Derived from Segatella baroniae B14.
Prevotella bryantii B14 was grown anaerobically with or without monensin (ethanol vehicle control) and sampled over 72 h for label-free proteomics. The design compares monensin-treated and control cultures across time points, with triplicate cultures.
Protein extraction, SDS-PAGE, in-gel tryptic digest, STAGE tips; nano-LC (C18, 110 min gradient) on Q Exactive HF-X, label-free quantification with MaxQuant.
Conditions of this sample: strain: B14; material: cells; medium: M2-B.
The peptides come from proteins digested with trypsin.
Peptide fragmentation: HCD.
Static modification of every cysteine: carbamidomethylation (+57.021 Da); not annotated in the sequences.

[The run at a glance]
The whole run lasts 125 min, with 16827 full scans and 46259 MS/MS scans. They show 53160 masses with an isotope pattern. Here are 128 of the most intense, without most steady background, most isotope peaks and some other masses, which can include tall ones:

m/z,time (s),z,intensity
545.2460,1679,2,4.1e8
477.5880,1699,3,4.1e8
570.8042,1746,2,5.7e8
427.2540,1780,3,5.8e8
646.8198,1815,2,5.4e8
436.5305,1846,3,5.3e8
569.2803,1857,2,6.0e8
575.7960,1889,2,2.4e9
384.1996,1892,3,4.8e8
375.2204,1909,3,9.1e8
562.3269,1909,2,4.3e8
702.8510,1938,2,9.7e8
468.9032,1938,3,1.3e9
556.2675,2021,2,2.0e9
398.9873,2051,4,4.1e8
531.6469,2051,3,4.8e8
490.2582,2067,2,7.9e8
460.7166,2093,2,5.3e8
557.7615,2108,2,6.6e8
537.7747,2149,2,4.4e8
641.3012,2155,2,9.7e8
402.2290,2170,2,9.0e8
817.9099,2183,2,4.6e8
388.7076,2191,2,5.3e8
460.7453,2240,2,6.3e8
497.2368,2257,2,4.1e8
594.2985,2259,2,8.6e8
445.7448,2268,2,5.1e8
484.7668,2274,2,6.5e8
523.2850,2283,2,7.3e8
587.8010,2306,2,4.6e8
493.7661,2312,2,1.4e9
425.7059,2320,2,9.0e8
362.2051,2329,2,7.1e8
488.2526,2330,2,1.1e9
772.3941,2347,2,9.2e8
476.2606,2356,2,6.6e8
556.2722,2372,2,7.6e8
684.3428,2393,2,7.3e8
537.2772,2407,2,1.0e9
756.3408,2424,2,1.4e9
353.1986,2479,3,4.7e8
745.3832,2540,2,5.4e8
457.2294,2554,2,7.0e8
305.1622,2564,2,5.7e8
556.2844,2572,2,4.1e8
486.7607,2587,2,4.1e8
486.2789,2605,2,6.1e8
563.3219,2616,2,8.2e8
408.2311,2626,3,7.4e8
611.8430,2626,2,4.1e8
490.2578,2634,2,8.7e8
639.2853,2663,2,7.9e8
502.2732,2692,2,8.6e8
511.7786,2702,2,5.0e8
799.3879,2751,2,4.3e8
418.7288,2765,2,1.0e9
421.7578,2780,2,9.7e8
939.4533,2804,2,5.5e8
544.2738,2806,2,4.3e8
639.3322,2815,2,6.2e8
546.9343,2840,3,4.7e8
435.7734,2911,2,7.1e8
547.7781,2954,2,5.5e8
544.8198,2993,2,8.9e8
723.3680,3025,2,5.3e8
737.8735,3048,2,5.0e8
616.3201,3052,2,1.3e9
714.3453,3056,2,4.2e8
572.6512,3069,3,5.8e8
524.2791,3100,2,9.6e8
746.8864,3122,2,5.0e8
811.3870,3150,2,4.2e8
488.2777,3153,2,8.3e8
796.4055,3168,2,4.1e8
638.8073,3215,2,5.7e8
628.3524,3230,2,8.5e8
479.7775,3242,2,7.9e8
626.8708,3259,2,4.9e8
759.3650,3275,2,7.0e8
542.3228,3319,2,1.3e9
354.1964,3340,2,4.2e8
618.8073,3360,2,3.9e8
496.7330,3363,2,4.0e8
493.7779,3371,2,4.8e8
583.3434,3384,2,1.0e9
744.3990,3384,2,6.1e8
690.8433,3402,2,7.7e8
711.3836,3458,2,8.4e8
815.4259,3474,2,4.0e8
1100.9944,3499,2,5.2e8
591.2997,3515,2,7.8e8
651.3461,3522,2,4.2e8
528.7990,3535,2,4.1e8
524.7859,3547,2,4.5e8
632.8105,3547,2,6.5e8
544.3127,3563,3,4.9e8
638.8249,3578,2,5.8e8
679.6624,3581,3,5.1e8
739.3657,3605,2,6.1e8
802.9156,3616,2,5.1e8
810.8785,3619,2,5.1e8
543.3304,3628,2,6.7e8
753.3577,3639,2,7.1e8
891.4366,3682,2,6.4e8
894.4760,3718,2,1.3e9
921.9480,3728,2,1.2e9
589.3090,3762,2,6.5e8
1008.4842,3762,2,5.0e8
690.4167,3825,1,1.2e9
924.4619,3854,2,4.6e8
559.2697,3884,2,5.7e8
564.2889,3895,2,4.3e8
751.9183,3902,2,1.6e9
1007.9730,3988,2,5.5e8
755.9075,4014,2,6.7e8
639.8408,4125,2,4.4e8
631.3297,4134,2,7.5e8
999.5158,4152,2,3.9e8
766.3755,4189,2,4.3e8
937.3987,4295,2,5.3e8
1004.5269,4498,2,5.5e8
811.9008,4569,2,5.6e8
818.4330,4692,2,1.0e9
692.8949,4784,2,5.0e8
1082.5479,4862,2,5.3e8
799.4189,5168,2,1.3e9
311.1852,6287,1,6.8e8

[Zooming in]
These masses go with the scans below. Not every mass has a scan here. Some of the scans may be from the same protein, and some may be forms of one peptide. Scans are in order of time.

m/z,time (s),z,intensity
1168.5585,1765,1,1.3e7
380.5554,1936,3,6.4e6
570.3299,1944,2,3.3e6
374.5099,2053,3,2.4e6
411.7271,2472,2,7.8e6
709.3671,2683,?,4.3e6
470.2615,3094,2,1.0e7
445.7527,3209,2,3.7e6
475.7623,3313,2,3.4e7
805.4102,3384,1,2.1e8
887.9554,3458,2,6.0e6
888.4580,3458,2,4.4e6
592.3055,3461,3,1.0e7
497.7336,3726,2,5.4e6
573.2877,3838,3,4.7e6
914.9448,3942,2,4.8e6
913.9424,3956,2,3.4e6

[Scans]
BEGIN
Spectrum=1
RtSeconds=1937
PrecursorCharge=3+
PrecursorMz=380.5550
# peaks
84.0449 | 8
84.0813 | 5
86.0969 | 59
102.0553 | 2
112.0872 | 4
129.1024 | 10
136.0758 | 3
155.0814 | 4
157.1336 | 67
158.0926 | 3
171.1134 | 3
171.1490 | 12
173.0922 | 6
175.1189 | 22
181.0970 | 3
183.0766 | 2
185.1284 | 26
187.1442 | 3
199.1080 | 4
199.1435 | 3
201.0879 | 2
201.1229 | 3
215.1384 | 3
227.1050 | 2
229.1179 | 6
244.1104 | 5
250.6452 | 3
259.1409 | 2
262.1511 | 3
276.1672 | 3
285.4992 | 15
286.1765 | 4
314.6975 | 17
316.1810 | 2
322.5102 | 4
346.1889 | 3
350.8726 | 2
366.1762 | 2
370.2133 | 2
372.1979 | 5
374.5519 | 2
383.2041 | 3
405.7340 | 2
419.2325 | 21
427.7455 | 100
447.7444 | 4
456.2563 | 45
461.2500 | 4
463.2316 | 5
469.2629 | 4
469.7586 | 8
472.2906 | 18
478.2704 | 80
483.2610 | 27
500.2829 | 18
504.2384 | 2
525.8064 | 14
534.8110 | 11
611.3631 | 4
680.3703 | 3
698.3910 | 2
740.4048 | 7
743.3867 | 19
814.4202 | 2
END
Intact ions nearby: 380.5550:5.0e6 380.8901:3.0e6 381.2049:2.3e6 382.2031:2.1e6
Interpreted peaks:
175.1189 → y1
276.1672 → y2
472.2906 → y4
314.6975 → y5 2+
427.7455 → y7 2+
285.4992 → y7 3+
478.2704 → y8 2+
534.8110 → y9 2+
185.1284 → b2
286.1765 → b3
158.0926 → y1-NH3
259.1409 → y2-NH3
611.3631 → y5-NH3
740.4048 → y6-NH3
370.2133 → y6-H2O 2+
419.2325 → y7-NH3 2+
469.2629 → y8-H2O 2+
469.7586 → y8-NH3 2+
525.8064 → y9-H2O 2+
157.1336 → a2
374.5519 → precursor-H2O 3+
171.1134 → int. TP-CO
181.0970 → int. TP-H2O
187.1442 → int. LT-CO
199.1080 → int. TP
201.1229 → int. VT
215.1384 → int. LT
227.1050 → int. PE
383.2041 → int. PER
680.3703 → int. PERPVT
84.0449 → E-H2O immonium
86.0969 → L/I immonium
102.0553 → E immonium
112.0872 → R-NH3 immonium
Rank 1: ALTPERPVTR
Confidence in the match: 0.99

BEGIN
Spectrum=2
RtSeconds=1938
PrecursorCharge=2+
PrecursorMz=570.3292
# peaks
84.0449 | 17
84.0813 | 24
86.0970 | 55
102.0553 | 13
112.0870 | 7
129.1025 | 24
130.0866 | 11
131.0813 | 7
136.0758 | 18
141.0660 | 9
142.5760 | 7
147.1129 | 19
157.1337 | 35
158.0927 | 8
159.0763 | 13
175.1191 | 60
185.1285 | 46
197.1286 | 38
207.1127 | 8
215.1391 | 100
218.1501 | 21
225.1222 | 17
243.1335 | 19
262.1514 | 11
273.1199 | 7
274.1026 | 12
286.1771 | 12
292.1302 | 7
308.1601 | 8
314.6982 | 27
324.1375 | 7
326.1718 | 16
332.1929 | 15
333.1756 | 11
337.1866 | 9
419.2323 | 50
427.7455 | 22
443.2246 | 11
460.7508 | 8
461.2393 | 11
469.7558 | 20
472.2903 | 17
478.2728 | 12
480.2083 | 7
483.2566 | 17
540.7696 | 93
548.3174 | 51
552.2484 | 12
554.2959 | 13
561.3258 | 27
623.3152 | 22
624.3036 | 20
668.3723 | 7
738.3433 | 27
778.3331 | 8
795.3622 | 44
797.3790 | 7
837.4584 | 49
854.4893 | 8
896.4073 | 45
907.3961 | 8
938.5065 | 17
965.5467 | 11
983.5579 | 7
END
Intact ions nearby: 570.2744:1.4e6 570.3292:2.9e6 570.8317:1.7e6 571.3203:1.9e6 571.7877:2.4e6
The same neutral mass as scan 1, at another charge and at about the same time. Recurring here: that scan's b2, b3, y1, y4, y5 2+, y7 2+ and y8 2+.
Interpreted peaks:
175.1191 → y1
472.2903 → y4
314.6982 → y5 2+
854.4893 → y7
427.7455 → y7 2+
478.2728 → y8 2+
185.1285 → b2
286.1771 → b3
668.3723 → b6
965.5467 → b9
158.0927 → y1-NH3
837.4584 → y7-NH3
419.2323 → y7-NH3 2+
938.5065 → y8-NH3
469.7558 → y8-NH3 2+
326.1718 → b6-NH3 2+
157.1337 → a2
561.3258 → precursor-H2O 2+
84.0449 → E-H2O immonium
86.0970 → L/I immonium
102.0553 → E immonium
112.0870 → R-NH3 immonium
Rank 1: ALTPERPVTR
Confidence in the match: 0.98

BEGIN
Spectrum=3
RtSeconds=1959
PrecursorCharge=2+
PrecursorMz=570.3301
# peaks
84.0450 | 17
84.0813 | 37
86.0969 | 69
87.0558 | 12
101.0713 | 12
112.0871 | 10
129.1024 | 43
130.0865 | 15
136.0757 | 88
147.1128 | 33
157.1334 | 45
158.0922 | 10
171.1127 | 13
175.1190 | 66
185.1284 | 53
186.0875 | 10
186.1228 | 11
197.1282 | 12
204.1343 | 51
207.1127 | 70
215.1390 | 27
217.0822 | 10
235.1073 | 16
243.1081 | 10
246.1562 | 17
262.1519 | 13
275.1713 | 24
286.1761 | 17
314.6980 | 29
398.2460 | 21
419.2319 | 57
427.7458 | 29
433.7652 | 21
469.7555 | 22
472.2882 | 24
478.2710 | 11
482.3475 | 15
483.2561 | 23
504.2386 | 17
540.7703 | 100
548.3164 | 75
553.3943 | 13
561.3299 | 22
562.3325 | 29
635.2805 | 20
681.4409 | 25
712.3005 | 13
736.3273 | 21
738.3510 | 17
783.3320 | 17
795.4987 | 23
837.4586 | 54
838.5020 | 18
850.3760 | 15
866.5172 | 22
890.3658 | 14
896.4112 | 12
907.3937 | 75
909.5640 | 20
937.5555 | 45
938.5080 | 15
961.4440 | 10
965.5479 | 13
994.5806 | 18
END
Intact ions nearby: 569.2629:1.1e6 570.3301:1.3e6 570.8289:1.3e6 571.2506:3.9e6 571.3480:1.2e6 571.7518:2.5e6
Same precursor as scan 2 and at about the same time. Recurring here: scan 2's b2, b3, b9, y1, y4, y5 2+, y7 2+ and y8 2+.
Interpreted peaks:
175.1190 → y1
472.2882 → y4
314.6980 → y5 2+
427.7458 → y7 2+
478.2710 → y8 2+
185.1284 → b2
286.1761 → b3
965.5479 → b9
158.0922 → y1-NH3
837.4586 → y7-NH3
419.2319 → y7-NH3 2+
938.5080 → y8-NH3
469.7555 → y8-NH3 2+
157.1334 → a2
561.3299 → precursor-H2O 2+
84.0450 → E-H2O immonium
86.0969 → L/I immonium
112.0871 → R-NH3 immonium
Rank 1: ALTPERPVTR
Confidence in the match: 0.98
Probable second peptide in the scan: AYGNTMEEAR (2+, m/z 571.25): b2 235.1073, y2 246.1562, y4 504.2386, y5 635.2805, y6 736.3273, y7 850.3760, y8 907.3937

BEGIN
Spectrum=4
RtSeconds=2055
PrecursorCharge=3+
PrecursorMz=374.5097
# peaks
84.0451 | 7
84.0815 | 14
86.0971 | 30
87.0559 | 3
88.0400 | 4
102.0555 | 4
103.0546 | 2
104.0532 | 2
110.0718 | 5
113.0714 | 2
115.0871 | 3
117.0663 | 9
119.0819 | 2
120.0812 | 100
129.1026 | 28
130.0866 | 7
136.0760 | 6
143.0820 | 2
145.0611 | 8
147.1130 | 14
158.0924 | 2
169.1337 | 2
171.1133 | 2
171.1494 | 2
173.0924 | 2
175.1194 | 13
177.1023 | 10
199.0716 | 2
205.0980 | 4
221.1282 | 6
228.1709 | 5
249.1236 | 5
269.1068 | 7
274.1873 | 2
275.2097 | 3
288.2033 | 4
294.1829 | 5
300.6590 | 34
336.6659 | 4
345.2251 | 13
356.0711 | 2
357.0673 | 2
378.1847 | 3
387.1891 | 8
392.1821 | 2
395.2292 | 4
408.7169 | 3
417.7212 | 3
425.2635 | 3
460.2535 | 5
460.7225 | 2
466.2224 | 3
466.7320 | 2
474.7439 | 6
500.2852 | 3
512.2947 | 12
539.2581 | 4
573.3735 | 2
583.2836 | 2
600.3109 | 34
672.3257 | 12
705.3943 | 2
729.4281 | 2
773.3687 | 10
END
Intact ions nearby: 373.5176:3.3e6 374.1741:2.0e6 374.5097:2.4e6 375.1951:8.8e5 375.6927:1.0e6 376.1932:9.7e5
Interpreted peaks:
175.1194 → y1
288.2033 → y2
425.2635 → y3
512.2947 → y4
672.3257 → y5
336.6659 → y5 2+
773.3687 → y6
387.1891 → y6 2+
460.7225 → y7 2+
145.0611 → b2
158.0924 → y1-NH3
378.1847 → y6-H2O 2+
117.0663 → a2
177.1023 → int. GF-CO
205.0980 → int. GF
221.1282 → int. FT-CO
249.1236 → int. FT
86.0971 → L/I immonium
110.0718 → H immonium
120.0812 → F immonium
Rank 1: SGGFTCSHLR
Confidence in the match: 0.99

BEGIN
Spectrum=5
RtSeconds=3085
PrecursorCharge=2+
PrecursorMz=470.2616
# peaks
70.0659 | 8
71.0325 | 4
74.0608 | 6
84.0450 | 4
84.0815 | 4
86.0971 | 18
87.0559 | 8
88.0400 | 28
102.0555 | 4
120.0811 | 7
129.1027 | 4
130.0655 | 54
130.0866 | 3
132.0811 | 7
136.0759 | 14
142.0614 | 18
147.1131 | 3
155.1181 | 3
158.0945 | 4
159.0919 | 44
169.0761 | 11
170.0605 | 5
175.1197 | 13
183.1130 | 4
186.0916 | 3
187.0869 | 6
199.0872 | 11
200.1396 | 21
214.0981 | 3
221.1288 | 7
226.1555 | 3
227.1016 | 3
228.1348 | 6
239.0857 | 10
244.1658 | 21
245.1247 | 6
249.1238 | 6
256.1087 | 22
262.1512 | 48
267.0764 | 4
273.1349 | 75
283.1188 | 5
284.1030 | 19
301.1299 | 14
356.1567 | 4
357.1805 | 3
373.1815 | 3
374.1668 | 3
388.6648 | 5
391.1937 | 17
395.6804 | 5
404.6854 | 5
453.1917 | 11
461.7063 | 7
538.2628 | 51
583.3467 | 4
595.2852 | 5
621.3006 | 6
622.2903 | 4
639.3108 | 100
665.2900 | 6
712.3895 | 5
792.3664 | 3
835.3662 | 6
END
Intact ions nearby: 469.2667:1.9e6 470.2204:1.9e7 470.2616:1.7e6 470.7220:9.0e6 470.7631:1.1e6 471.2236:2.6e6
Interpreted peaks:
147.1131 → y1
244.1658 → y2
583.3467 → y5
712.3895 → y6
228.1348 → b2
357.1805 → b3
129.1027 → y1-H2O
130.0866 → y1-NH3
226.1555 → y2-H2O
87.0559 → a1
200.1396 → a2
70.0659 → P immonium
84.0450 → E-H2O immonium
84.0815 → K-NH3 immonium
86.0971 → L/I immonium
102.0555 → E immonium
Rank 1: NLELPEPK
Confidence in the match: 0.90

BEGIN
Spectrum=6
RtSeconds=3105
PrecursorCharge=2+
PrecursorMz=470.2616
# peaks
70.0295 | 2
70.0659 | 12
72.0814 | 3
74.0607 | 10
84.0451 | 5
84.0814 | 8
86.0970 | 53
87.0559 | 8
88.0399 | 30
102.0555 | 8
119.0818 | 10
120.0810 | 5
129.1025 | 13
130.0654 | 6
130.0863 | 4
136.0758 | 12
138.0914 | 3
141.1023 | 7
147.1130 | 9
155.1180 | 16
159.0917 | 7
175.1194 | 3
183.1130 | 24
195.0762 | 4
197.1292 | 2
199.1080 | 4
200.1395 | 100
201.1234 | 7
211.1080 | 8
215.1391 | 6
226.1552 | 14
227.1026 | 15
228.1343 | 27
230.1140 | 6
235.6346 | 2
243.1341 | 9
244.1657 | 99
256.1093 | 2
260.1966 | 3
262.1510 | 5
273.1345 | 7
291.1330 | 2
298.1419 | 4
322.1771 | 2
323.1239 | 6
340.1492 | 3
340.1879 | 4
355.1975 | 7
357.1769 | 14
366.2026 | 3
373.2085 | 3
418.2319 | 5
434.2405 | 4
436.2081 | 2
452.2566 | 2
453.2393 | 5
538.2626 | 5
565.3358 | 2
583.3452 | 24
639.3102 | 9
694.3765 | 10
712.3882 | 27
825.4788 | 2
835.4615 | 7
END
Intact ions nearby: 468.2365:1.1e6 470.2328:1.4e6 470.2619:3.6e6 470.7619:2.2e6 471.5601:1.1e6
Same precursor as scan 5 and at about the same time. The peaks in common include scan 5's b2, b3, y1, y2, y5 and y6.
Interpreted peaks:
147.1130 → y1
244.1657 → y2
373.2085 → y3
235.6346 → y4 2+
583.3452 → y5
712.3882 → y6
825.4788 → y7
228.1343 → b2
357.1769 → b3
129.1025 → y1-H2O
130.0863 → y1-NH3
226.1552 → y2-H2O
355.1975 → y3-H2O
565.3358 → y5-H2O
694.3765 → y6-H2O
211.1080 → b2-NH3
340.1492 → b3-NH3
453.2393 → b4-NH3
87.0559 → a1
200.1395 → a2
199.1080 → int. PE-CO
215.1391 → int. LE-CO
227.1026 → int. PE
243.1341 → int. LE
322.1771 → int. ELP-H2O
340.1879 → int. ELP
70.0659 → P immonium
84.0451 → E-H2O immonium
84.0814 → K-NH3 immonium
86.0970 → L/I immonium
102.0555 → E immonium
Rank 1: NLELPEPK
Confidence in the match: 0.99

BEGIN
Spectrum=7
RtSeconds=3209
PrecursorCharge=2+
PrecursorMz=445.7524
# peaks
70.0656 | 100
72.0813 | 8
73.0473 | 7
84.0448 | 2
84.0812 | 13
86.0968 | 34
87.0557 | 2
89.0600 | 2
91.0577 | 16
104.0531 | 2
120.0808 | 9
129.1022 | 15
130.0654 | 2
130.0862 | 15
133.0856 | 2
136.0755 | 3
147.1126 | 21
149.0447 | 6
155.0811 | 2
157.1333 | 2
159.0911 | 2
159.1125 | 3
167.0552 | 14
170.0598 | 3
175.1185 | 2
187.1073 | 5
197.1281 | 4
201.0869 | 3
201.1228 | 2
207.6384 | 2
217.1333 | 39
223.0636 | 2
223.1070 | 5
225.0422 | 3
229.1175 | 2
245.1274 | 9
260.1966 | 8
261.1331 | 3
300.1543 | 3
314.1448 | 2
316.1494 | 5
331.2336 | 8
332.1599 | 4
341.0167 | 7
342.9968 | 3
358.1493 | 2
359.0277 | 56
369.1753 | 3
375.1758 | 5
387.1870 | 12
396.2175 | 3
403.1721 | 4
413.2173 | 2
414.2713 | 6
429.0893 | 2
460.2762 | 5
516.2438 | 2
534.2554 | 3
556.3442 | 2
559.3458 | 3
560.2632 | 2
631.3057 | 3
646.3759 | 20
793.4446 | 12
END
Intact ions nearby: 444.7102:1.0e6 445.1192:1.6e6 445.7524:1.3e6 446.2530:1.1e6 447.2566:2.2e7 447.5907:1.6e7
Interpreted peaks:
147.1126 → y1
260.1966 → y2
331.2336 → y3
460.2762 → y4
559.3458 → y5
646.3759 → y6
793.4446 → y7
245.1274 → b2
332.1599 → b3
631.3057 → b6
129.1022 → y1-H2O
130.0862 → y1-NH3
413.2173 → b4-H2O
217.1333 → a2
159.1125 → int. SV-CO
187.1073 → int. SV
201.0869 → int. EA
201.1228 → int. VE-CO
229.1175 → int. VE
300.1543 → int. VEA
316.1494 → int. SVE
387.1870 → int. SVEA
70.0656 → P immonium
72.0813 → V immonium
84.0448 → E-H2O immonium
84.0812 → K-NH3 immonium
86.0968 → L/I immonium
120.0808 → F immonium
Rank 1: PFSVEAIK
Confidence in the match: 0.99

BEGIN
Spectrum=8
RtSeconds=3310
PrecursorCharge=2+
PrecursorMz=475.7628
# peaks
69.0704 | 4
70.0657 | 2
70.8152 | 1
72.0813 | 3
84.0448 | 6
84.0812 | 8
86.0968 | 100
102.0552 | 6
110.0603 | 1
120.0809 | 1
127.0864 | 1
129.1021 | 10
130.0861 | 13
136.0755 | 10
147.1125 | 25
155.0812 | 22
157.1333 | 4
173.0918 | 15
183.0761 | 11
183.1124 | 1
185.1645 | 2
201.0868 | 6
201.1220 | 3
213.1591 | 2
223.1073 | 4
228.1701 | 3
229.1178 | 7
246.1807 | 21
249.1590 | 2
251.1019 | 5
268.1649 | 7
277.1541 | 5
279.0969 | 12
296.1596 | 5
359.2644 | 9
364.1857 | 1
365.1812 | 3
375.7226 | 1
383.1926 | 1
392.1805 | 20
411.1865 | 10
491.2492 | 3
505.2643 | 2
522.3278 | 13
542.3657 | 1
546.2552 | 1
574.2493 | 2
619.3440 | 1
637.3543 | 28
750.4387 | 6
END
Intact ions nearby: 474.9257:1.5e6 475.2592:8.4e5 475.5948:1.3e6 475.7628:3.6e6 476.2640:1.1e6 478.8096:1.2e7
Interpreted peaks:
147.1125 → y1
246.1807 → y2
359.2644 → y3
522.3278 → y4
637.3543 → y5
750.4387 → y6
375.7226 → y6 2+
201.0868 → b2
129.1021 → y1-H2O
130.0861 → y1-NH3
228.1701 → y2-H2O
619.3440 → y5-H2O
183.0761 → b2-H2O
296.1596 → b3-H2O
411.1865 → b4-H2O
574.2493 → b5-H2O
102.0552 → a1
173.0918 → a2
185.1645 → int. LV-CO
201.1220 → int. ID-CO
213.1591 → int. LV
229.1178 → int. ID
249.1590 → int. YL-CO
251.1019 → int. DY-CO
277.1541 → int. YL
279.0969 → int. DY
392.1805 → int. IDY
491.2492 → int. DYLV
505.2643 → int. IDYL
72.0813 → V immonium
84.0448 → E-H2O immonium
84.0812 → K-NH3 immonium
86.0968 → L/I immonium
136.0755 → Y immonium
Rank 1: EAIDYLVK
Confidence in the match: 0.99

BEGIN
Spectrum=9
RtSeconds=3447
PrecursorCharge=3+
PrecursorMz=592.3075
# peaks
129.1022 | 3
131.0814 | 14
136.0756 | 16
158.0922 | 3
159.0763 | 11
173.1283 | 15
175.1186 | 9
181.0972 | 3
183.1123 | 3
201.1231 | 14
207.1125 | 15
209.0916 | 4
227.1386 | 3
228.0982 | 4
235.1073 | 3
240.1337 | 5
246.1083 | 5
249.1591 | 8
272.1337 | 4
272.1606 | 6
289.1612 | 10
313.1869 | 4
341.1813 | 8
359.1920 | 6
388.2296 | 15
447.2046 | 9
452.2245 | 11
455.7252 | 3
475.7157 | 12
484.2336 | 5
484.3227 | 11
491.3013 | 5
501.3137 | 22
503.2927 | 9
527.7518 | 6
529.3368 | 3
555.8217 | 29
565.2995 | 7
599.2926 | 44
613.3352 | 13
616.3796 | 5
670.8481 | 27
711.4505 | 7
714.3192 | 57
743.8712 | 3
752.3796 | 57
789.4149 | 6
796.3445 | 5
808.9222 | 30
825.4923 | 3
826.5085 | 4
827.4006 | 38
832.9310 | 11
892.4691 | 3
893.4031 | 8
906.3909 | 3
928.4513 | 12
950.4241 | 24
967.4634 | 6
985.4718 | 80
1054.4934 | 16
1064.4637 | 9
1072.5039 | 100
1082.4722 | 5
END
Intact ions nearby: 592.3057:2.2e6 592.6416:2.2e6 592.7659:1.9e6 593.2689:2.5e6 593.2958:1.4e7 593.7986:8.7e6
Interpreted peaks:
175.1186 → y1
289.1612 → y3
388.2296 → y4
501.3137 → y5
711.4505 → y7
825.4923 → y8
491.3013 → y9 2+
555.8217 → y10 2+
613.3352 → y11 2+
670.8481 → y12 2+
752.3796 → y13 2+
808.9222 → y14 2+
159.0763 → b2
272.1606 → b3
950.4241 → b8
475.7157 → b8 2+
1064.4637 → b9
158.0922 → y1-NH3
272.1337 → y3-NH3
131.0814 → a2
136.0756 → Y immonium
Rank 1: SALYDDERNPLIVGGR
Confidence in the match: 0.99
Probable second peptide in the scan: ISGTLDFYNR (2+, m/z 593.30): b2 201.1231, b4 359.1920, y3 452.2245, y4 599.2926, y5 714.3192, y6 827.4006, y7 928.4513, y8 985.4718, y9 1072.5039

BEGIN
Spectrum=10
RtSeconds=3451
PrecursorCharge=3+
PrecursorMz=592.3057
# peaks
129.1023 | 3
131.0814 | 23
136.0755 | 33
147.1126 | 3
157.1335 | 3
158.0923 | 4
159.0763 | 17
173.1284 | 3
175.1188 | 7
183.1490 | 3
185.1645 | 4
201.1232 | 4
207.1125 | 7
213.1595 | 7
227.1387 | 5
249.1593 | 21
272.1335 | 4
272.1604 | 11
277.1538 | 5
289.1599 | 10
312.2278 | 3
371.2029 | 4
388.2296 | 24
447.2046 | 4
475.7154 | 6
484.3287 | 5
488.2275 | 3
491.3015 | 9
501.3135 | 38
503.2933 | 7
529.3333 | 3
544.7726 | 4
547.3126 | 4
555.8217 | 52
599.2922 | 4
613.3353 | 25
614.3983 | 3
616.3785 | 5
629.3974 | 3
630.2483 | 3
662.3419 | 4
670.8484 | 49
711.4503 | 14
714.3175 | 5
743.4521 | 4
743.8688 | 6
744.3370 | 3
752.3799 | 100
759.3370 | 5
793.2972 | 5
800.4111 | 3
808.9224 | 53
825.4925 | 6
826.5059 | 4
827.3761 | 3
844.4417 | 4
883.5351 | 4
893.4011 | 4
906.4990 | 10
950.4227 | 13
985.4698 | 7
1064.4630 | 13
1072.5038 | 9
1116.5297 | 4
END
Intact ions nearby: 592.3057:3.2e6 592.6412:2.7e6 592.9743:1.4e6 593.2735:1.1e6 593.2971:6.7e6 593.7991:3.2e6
The same precursor as scan 9 and at about the same time. The peaks in common include scan 9's y7, y8, y9 2+, y10 2+, y11 2+, y12 2+, y13 2+ and y14 2+.
Interpreted peaks:
175.1188 → y1
289.1599 → y3
388.2296 → y4
501.3135 → y5
614.3983 → y6
711.4503 → y7
825.4925 → y8
491.3015 → y9 2+
555.8217 → y10 2+
613.3353 → y11 2+
670.8484 → y12 2+
752.3799 → y13 2+
808.9224 → y14 2+
844.4417 → y15 2+
159.0763 → b2
272.1604 → b3
950.4227 → b8
475.7154 → b8 2+
1064.4630 → b9
158.0923 → y1-NH3
272.1335 → y3-NH3
371.2029 → y4-NH3
547.3126 → y10-NH3 2+
662.3419 → y12-NH3 2+
800.4111 → y14-NH3 2+
131.0814 → a2
185.1645 → int. IV-CO
213.1595 → int. IV
249.1593 → int. LY-CO
277.1538 → int. LY
136.0755 → Y immonium
Rank 1: SALYDDERNPLIVGGR
Confidence in the match: 0.99
Probable second peptide in the scan: ISGTLDFYNR (2+, m/z 593.30): b2 201.1232, y4 599.2922, y5 714.3175, y8 985.4698, y9 1072.5038

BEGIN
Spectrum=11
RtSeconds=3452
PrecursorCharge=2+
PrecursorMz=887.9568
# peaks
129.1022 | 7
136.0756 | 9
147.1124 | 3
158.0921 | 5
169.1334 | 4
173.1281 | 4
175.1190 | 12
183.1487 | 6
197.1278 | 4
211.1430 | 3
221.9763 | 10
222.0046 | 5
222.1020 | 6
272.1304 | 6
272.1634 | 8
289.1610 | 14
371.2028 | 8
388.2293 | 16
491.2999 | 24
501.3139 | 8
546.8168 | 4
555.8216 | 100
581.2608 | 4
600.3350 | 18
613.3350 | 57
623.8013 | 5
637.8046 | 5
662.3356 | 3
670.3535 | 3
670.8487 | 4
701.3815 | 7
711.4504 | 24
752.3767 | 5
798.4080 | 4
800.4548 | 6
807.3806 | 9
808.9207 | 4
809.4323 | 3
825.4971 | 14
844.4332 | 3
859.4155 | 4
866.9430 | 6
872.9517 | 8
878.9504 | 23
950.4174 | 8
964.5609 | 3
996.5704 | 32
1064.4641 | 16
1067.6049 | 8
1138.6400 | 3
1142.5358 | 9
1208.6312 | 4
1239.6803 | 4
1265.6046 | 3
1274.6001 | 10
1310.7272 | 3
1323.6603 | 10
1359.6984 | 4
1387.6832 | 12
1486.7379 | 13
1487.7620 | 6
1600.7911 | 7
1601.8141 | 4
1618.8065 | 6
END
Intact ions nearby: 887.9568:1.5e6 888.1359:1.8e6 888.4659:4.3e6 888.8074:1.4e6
Same neutral mass as scan 9, in a different charge state and at about the same time. The peaks in common include scan 9's y7, y8, y9 2+, y10 2+, y11 2+, y12 2+, y13 2+ and y14 2+.
Interpreted peaks:
175.1190 → y1
289.1610 → y3
388.2293 → y4
501.3139 → y5
711.4504 → y7
825.4971 → y8
491.2999 → y9 2+
555.8216 → y10 2+
613.3350 → y11 2+
670.8487 → y12 2+
752.3767 → y13 2+
808.9207 → y14 2+
844.4332 → y15 2+
272.1634 → b3
950.4174 → b8
1064.4641 → b9
581.2608 → b10 2+
1274.6001 → b11
637.8046 → b11 2+
1387.6832 → b12
1486.7379 → b13
1600.7911 → b15
158.0921 → y1-NH3
371.2028 → y4-NH3
964.5609 → y9-NH3
546.8168 → y10-H2O 2+
1208.6312 → y11-NH3
1323.6603 → y12-NH3
662.3356 → y12-NH3 2+
878.9504 → precursor-H2O 2+
183.1487 → int. PL-CO
211.1430 → int. PL
136.0756 → Y immonium
Rank 1: SALYDDERNPLIVGGR
Confidence in the match: 0.99

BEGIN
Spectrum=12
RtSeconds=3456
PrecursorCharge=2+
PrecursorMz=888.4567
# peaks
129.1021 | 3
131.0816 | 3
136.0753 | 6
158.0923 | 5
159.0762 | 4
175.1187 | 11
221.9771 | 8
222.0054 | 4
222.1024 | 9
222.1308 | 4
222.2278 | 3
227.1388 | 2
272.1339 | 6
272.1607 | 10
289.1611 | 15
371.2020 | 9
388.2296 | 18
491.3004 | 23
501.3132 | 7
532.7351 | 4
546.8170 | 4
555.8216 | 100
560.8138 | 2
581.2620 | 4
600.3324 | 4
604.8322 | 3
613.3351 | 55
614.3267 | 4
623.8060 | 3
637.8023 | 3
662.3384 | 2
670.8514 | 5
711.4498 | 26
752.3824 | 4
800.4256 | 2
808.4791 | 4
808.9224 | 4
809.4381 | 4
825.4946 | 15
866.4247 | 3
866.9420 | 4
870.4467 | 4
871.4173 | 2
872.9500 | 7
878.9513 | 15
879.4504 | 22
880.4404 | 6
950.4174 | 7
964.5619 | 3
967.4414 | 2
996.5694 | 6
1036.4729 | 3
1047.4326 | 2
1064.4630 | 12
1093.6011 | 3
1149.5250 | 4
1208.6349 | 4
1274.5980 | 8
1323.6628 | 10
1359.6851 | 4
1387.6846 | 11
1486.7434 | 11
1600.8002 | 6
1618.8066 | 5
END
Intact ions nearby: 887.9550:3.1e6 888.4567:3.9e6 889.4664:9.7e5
Interpreted peaks:
175.1187 → y1
289.1611 → y3
388.2296 → y4
501.3132 → y5
711.4498 → y7
825.4946 → y8
491.3004 → y9 2+
555.8216 → y10 2+
613.3351 → y11 2+
670.8514 → y12 2+
752.3824 → y13 2+
808.9224 → y14 2+
159.0762 → b2
272.1607 → b3
950.4174 → b8
1064.4630 → b9
532.7351 → b9 2+
581.2620 → b10 2+
1274.5980 → b11
637.8023 → b11 2+
1387.6846 → b12
1486.7434 → b13
1600.8002 → b15
158.0923 → y1-NH3
272.1339 → y3-NH3
371.2020 → y4-NH3
964.5619 → y9-NH3
1093.6011 → y10-NH3
546.8170 → y10-H2O 2+
1208.6349 → y11-NH3
1323.6628 → y12-NH3
662.3384 → y12-NH3 2+
1047.4326 → b9-NH3
131.0816 → a2
1036.4729 → a9
1359.6851 → a12
878.9513 → precursor-H2O 2+
879.4504 → precursor-NH3 2+
136.0753 → Y immonium
Rank 1: SALYDDERNPLIVGGR picked at isotope +1
Confidence in the match: 0.99

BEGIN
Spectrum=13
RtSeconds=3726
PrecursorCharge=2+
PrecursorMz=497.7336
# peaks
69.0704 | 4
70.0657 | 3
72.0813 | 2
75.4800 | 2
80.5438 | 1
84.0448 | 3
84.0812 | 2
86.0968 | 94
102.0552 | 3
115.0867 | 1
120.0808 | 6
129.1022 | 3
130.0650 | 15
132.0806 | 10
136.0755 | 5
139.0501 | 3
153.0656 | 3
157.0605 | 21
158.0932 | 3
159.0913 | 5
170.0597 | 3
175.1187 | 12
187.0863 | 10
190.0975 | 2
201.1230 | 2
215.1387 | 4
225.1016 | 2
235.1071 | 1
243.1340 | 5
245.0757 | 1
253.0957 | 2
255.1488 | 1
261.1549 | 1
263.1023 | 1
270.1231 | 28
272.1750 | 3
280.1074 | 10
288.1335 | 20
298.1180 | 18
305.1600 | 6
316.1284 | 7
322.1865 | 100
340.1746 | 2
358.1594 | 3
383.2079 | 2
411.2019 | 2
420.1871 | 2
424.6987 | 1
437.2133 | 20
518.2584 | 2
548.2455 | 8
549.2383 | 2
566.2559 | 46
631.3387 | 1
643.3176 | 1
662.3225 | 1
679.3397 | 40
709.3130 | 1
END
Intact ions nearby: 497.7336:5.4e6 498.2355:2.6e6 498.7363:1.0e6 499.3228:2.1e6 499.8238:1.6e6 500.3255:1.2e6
Interpreted peaks:
175.1187 → y1
322.1865 → y2
437.2133 → y3
566.2559 → y4
679.3397 → y5
340.1746 → y5 2+
316.1284 → b2
158.0932 → y1-NH3
305.1600 → y2-NH3
420.1871 → y3-NH3
548.2455 → y4-H2O
424.6987 → y6-NH3 2+
298.1180 → b2-H2O
411.2019 → b3-H2O
102.0552 → a1
288.1335 → a2
215.1387 → int. IE-CO
235.1071 → int. DF-CO
243.1340 → int. IE
245.0757 → int. ED
263.1023 → int. DF
358.1594 → int. IED
84.0448 → E-H2O immonium
86.0968 → L/I immonium
120.0808 → F immonium
159.0913 → W immonium
Rank 1: EWIEDFR
Confidence in the match: 0.99

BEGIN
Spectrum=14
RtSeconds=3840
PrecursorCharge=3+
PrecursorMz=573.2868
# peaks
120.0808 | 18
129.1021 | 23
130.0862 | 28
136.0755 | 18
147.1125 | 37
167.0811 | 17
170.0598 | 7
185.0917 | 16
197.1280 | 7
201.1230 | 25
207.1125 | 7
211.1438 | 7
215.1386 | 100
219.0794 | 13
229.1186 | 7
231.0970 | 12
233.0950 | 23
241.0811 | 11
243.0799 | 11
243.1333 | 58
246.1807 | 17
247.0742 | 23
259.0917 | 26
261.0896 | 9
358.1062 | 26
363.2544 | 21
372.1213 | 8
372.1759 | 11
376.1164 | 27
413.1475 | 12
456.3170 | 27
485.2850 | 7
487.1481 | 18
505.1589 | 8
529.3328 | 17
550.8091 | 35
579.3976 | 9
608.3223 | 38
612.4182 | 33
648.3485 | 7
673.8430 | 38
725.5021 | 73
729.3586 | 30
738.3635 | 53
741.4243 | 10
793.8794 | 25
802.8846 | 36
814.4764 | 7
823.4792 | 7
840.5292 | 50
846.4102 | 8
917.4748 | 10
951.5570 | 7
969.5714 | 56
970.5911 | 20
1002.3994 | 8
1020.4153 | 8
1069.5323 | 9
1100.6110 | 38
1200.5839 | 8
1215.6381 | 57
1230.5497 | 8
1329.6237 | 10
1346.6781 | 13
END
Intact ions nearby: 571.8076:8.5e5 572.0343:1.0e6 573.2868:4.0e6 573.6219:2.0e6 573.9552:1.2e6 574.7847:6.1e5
Interpreted peaks:
147.1125 → y1
246.1807 → y2
456.3170 → y4
612.4182 → y5
725.5021 → y6
363.2544 → y6 2+
840.5292 → y7
969.5714 → y8
485.2850 → y8 2+
1100.6110 → y9
550.8091 → y9 2+
1215.6381 → y10
608.3223 → y10 2+
1346.6781 → y11
673.8430 → y11 2+
738.3635 → y12 2+
802.8846 → y13 2+
243.1333 → b2
372.1759 → b3
129.1021 → y1-H2O
130.0862 → y1-NH3
951.5570 → y8-H2O
729.3586 → y12-H2O 2+
793.8794 → y13-H2O 2+
215.1386 → a2
201.1230 → int. DI-CO
211.1438 → int. PL
219.0794 → int. MD-CO
229.1186 → int. DI
231.0970 → int. EE-CO
233.0950 → int. EM-CO
241.0811 → int. EE-H2O
243.0799 → int. EM-H2O
247.0742 → int. MD
259.0917 → int. EE
261.0896 → int. EM
358.1062 → int. EMD-H2O
376.1164 → int. EMD
505.1589 → int. EEMD
Rank 1: IEEMDMEDIRPLVK
Confidence in the match: 0.99

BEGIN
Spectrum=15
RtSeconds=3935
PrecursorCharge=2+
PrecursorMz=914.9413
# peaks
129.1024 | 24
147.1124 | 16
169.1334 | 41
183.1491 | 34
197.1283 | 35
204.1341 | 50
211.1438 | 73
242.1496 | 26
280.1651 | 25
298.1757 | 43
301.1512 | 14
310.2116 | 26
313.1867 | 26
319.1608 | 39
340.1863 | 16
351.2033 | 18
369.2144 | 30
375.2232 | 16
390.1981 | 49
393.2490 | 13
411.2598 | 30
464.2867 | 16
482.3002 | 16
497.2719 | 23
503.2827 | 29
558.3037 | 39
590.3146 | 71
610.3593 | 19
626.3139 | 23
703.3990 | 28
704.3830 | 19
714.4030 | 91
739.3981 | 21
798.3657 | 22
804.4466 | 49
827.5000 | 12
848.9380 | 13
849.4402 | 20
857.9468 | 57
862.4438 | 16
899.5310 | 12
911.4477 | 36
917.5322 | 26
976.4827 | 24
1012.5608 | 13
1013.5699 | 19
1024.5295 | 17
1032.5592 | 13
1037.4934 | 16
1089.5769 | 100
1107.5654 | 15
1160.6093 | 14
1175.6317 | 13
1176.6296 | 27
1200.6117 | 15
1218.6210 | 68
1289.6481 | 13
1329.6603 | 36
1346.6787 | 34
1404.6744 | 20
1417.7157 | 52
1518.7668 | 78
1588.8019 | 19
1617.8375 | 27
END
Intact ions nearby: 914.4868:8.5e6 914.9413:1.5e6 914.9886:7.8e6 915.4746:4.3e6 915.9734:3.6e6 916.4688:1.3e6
Interpreted peaks:
147.1124 → y1
375.2232 → y3
714.4030 → y6
1012.5608 → y9
1175.6317 → y10
129.1024 → y1-H2O
1013.5699 → y9 isotope
1176.6296 → y10 isotope
Rank 1: EASN(deam)SYYNAIPEIVEK picked at isotope +1
Confidence in the match: 0.45
Other contenders: EASNSYYNAIPEIVEK picked at isotope +2 (prob. 0.40)
The 1 Da shift has two readings: isotope or deamidation.

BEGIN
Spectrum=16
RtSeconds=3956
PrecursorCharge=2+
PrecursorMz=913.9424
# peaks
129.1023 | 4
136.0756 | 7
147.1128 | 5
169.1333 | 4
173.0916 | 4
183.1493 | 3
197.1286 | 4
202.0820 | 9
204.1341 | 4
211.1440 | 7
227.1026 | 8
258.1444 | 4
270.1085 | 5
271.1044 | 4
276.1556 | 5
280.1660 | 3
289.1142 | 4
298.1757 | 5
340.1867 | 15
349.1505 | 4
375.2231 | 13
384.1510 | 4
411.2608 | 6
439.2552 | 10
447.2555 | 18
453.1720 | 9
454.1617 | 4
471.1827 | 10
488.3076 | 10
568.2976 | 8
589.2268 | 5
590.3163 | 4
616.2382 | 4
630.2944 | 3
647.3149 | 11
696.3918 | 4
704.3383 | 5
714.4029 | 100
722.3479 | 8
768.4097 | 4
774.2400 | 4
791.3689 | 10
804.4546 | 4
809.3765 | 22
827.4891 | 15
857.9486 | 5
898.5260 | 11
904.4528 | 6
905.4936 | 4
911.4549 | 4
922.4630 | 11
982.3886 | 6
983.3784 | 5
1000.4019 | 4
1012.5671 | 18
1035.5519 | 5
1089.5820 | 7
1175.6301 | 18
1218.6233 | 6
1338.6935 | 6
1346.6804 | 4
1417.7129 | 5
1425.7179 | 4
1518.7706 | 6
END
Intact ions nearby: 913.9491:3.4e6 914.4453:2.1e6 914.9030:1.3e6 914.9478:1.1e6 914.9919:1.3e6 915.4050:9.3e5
Interpreted peaks:
147.1128 → y1
276.1556 → y2
375.2231 → y3
488.3076 → y4
714.4029 → y6
827.4891 → y7
898.5260 → y8
1012.5671 → y9
1175.6301 → y10
1338.6935 → y11
1425.7179 → y12
1000.4019 → b9
129.1023 → y1-H2O
258.1444 → y2-H2O
696.3918 → y6-H2O
270.1085 → b3-H2O
384.1510 → b4-H2O
471.1827 → b5-H2O
982.3886 → b9-H2O
983.3784 → b9-NH3
173.0916 → a2
183.1493 → int. IP-CO
202.0820 → int. SN
211.1440 → int. IP
227.1026 → int. PE
271.1044 → int. SNS-H2O
289.1142 → int. SNS
340.1867 → int. IPE
349.1505 → int. YNA
439.2552 → int. PEIV
568.2976 → int. PEIVE
136.0756 → Y immonium
Rank 1: EASNSYYNAIPEIVEK
Confidence in the match: 0.99

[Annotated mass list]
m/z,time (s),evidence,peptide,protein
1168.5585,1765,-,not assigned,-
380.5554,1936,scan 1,ALTPERPVTR,nifJ
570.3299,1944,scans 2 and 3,ALTPERPVTR,nifJ
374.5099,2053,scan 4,SGGFTCSHLR,nifJ
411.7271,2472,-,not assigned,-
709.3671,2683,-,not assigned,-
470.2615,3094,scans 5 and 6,NLELPEPK,nifJ
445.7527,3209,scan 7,PFSVEAIK,nifJ
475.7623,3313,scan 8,EAIDYLVK,nifJ
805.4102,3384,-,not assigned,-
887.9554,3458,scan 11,SALYDDERNPLIVGGR,nifJ
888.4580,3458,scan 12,SALYDDERNPLIVGGR picked at isotope +1,nifJ
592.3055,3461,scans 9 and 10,SALYDDERNPLIVGGR,nifJ
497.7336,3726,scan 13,EWIEDFR,nifJ
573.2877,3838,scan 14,IEEMDMEDIRPLVK,nifJ
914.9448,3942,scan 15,EASN(deam)SYYNAIPEIVEK picked at isotope +1 (uncertain),nifJ
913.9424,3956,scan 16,EASNSYYNAIPEIVEK,nifJ

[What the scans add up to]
- Scans 1, 2, 3, 4, 5, 6, 7, 8, 9, 10, 11, 12, 13, 14, 15 and 16: 9 peptides of Pyruvate:ferredoxin (Flavodoxin) oxidoreductase (nifJ, D8DWJ0, Segatella baroniae). These scans cover residues 185-198, 200-206, 209-218, 232-247, 287-294, 309-316, 348-363, 382-389 and 461-470 of its 1196 residues.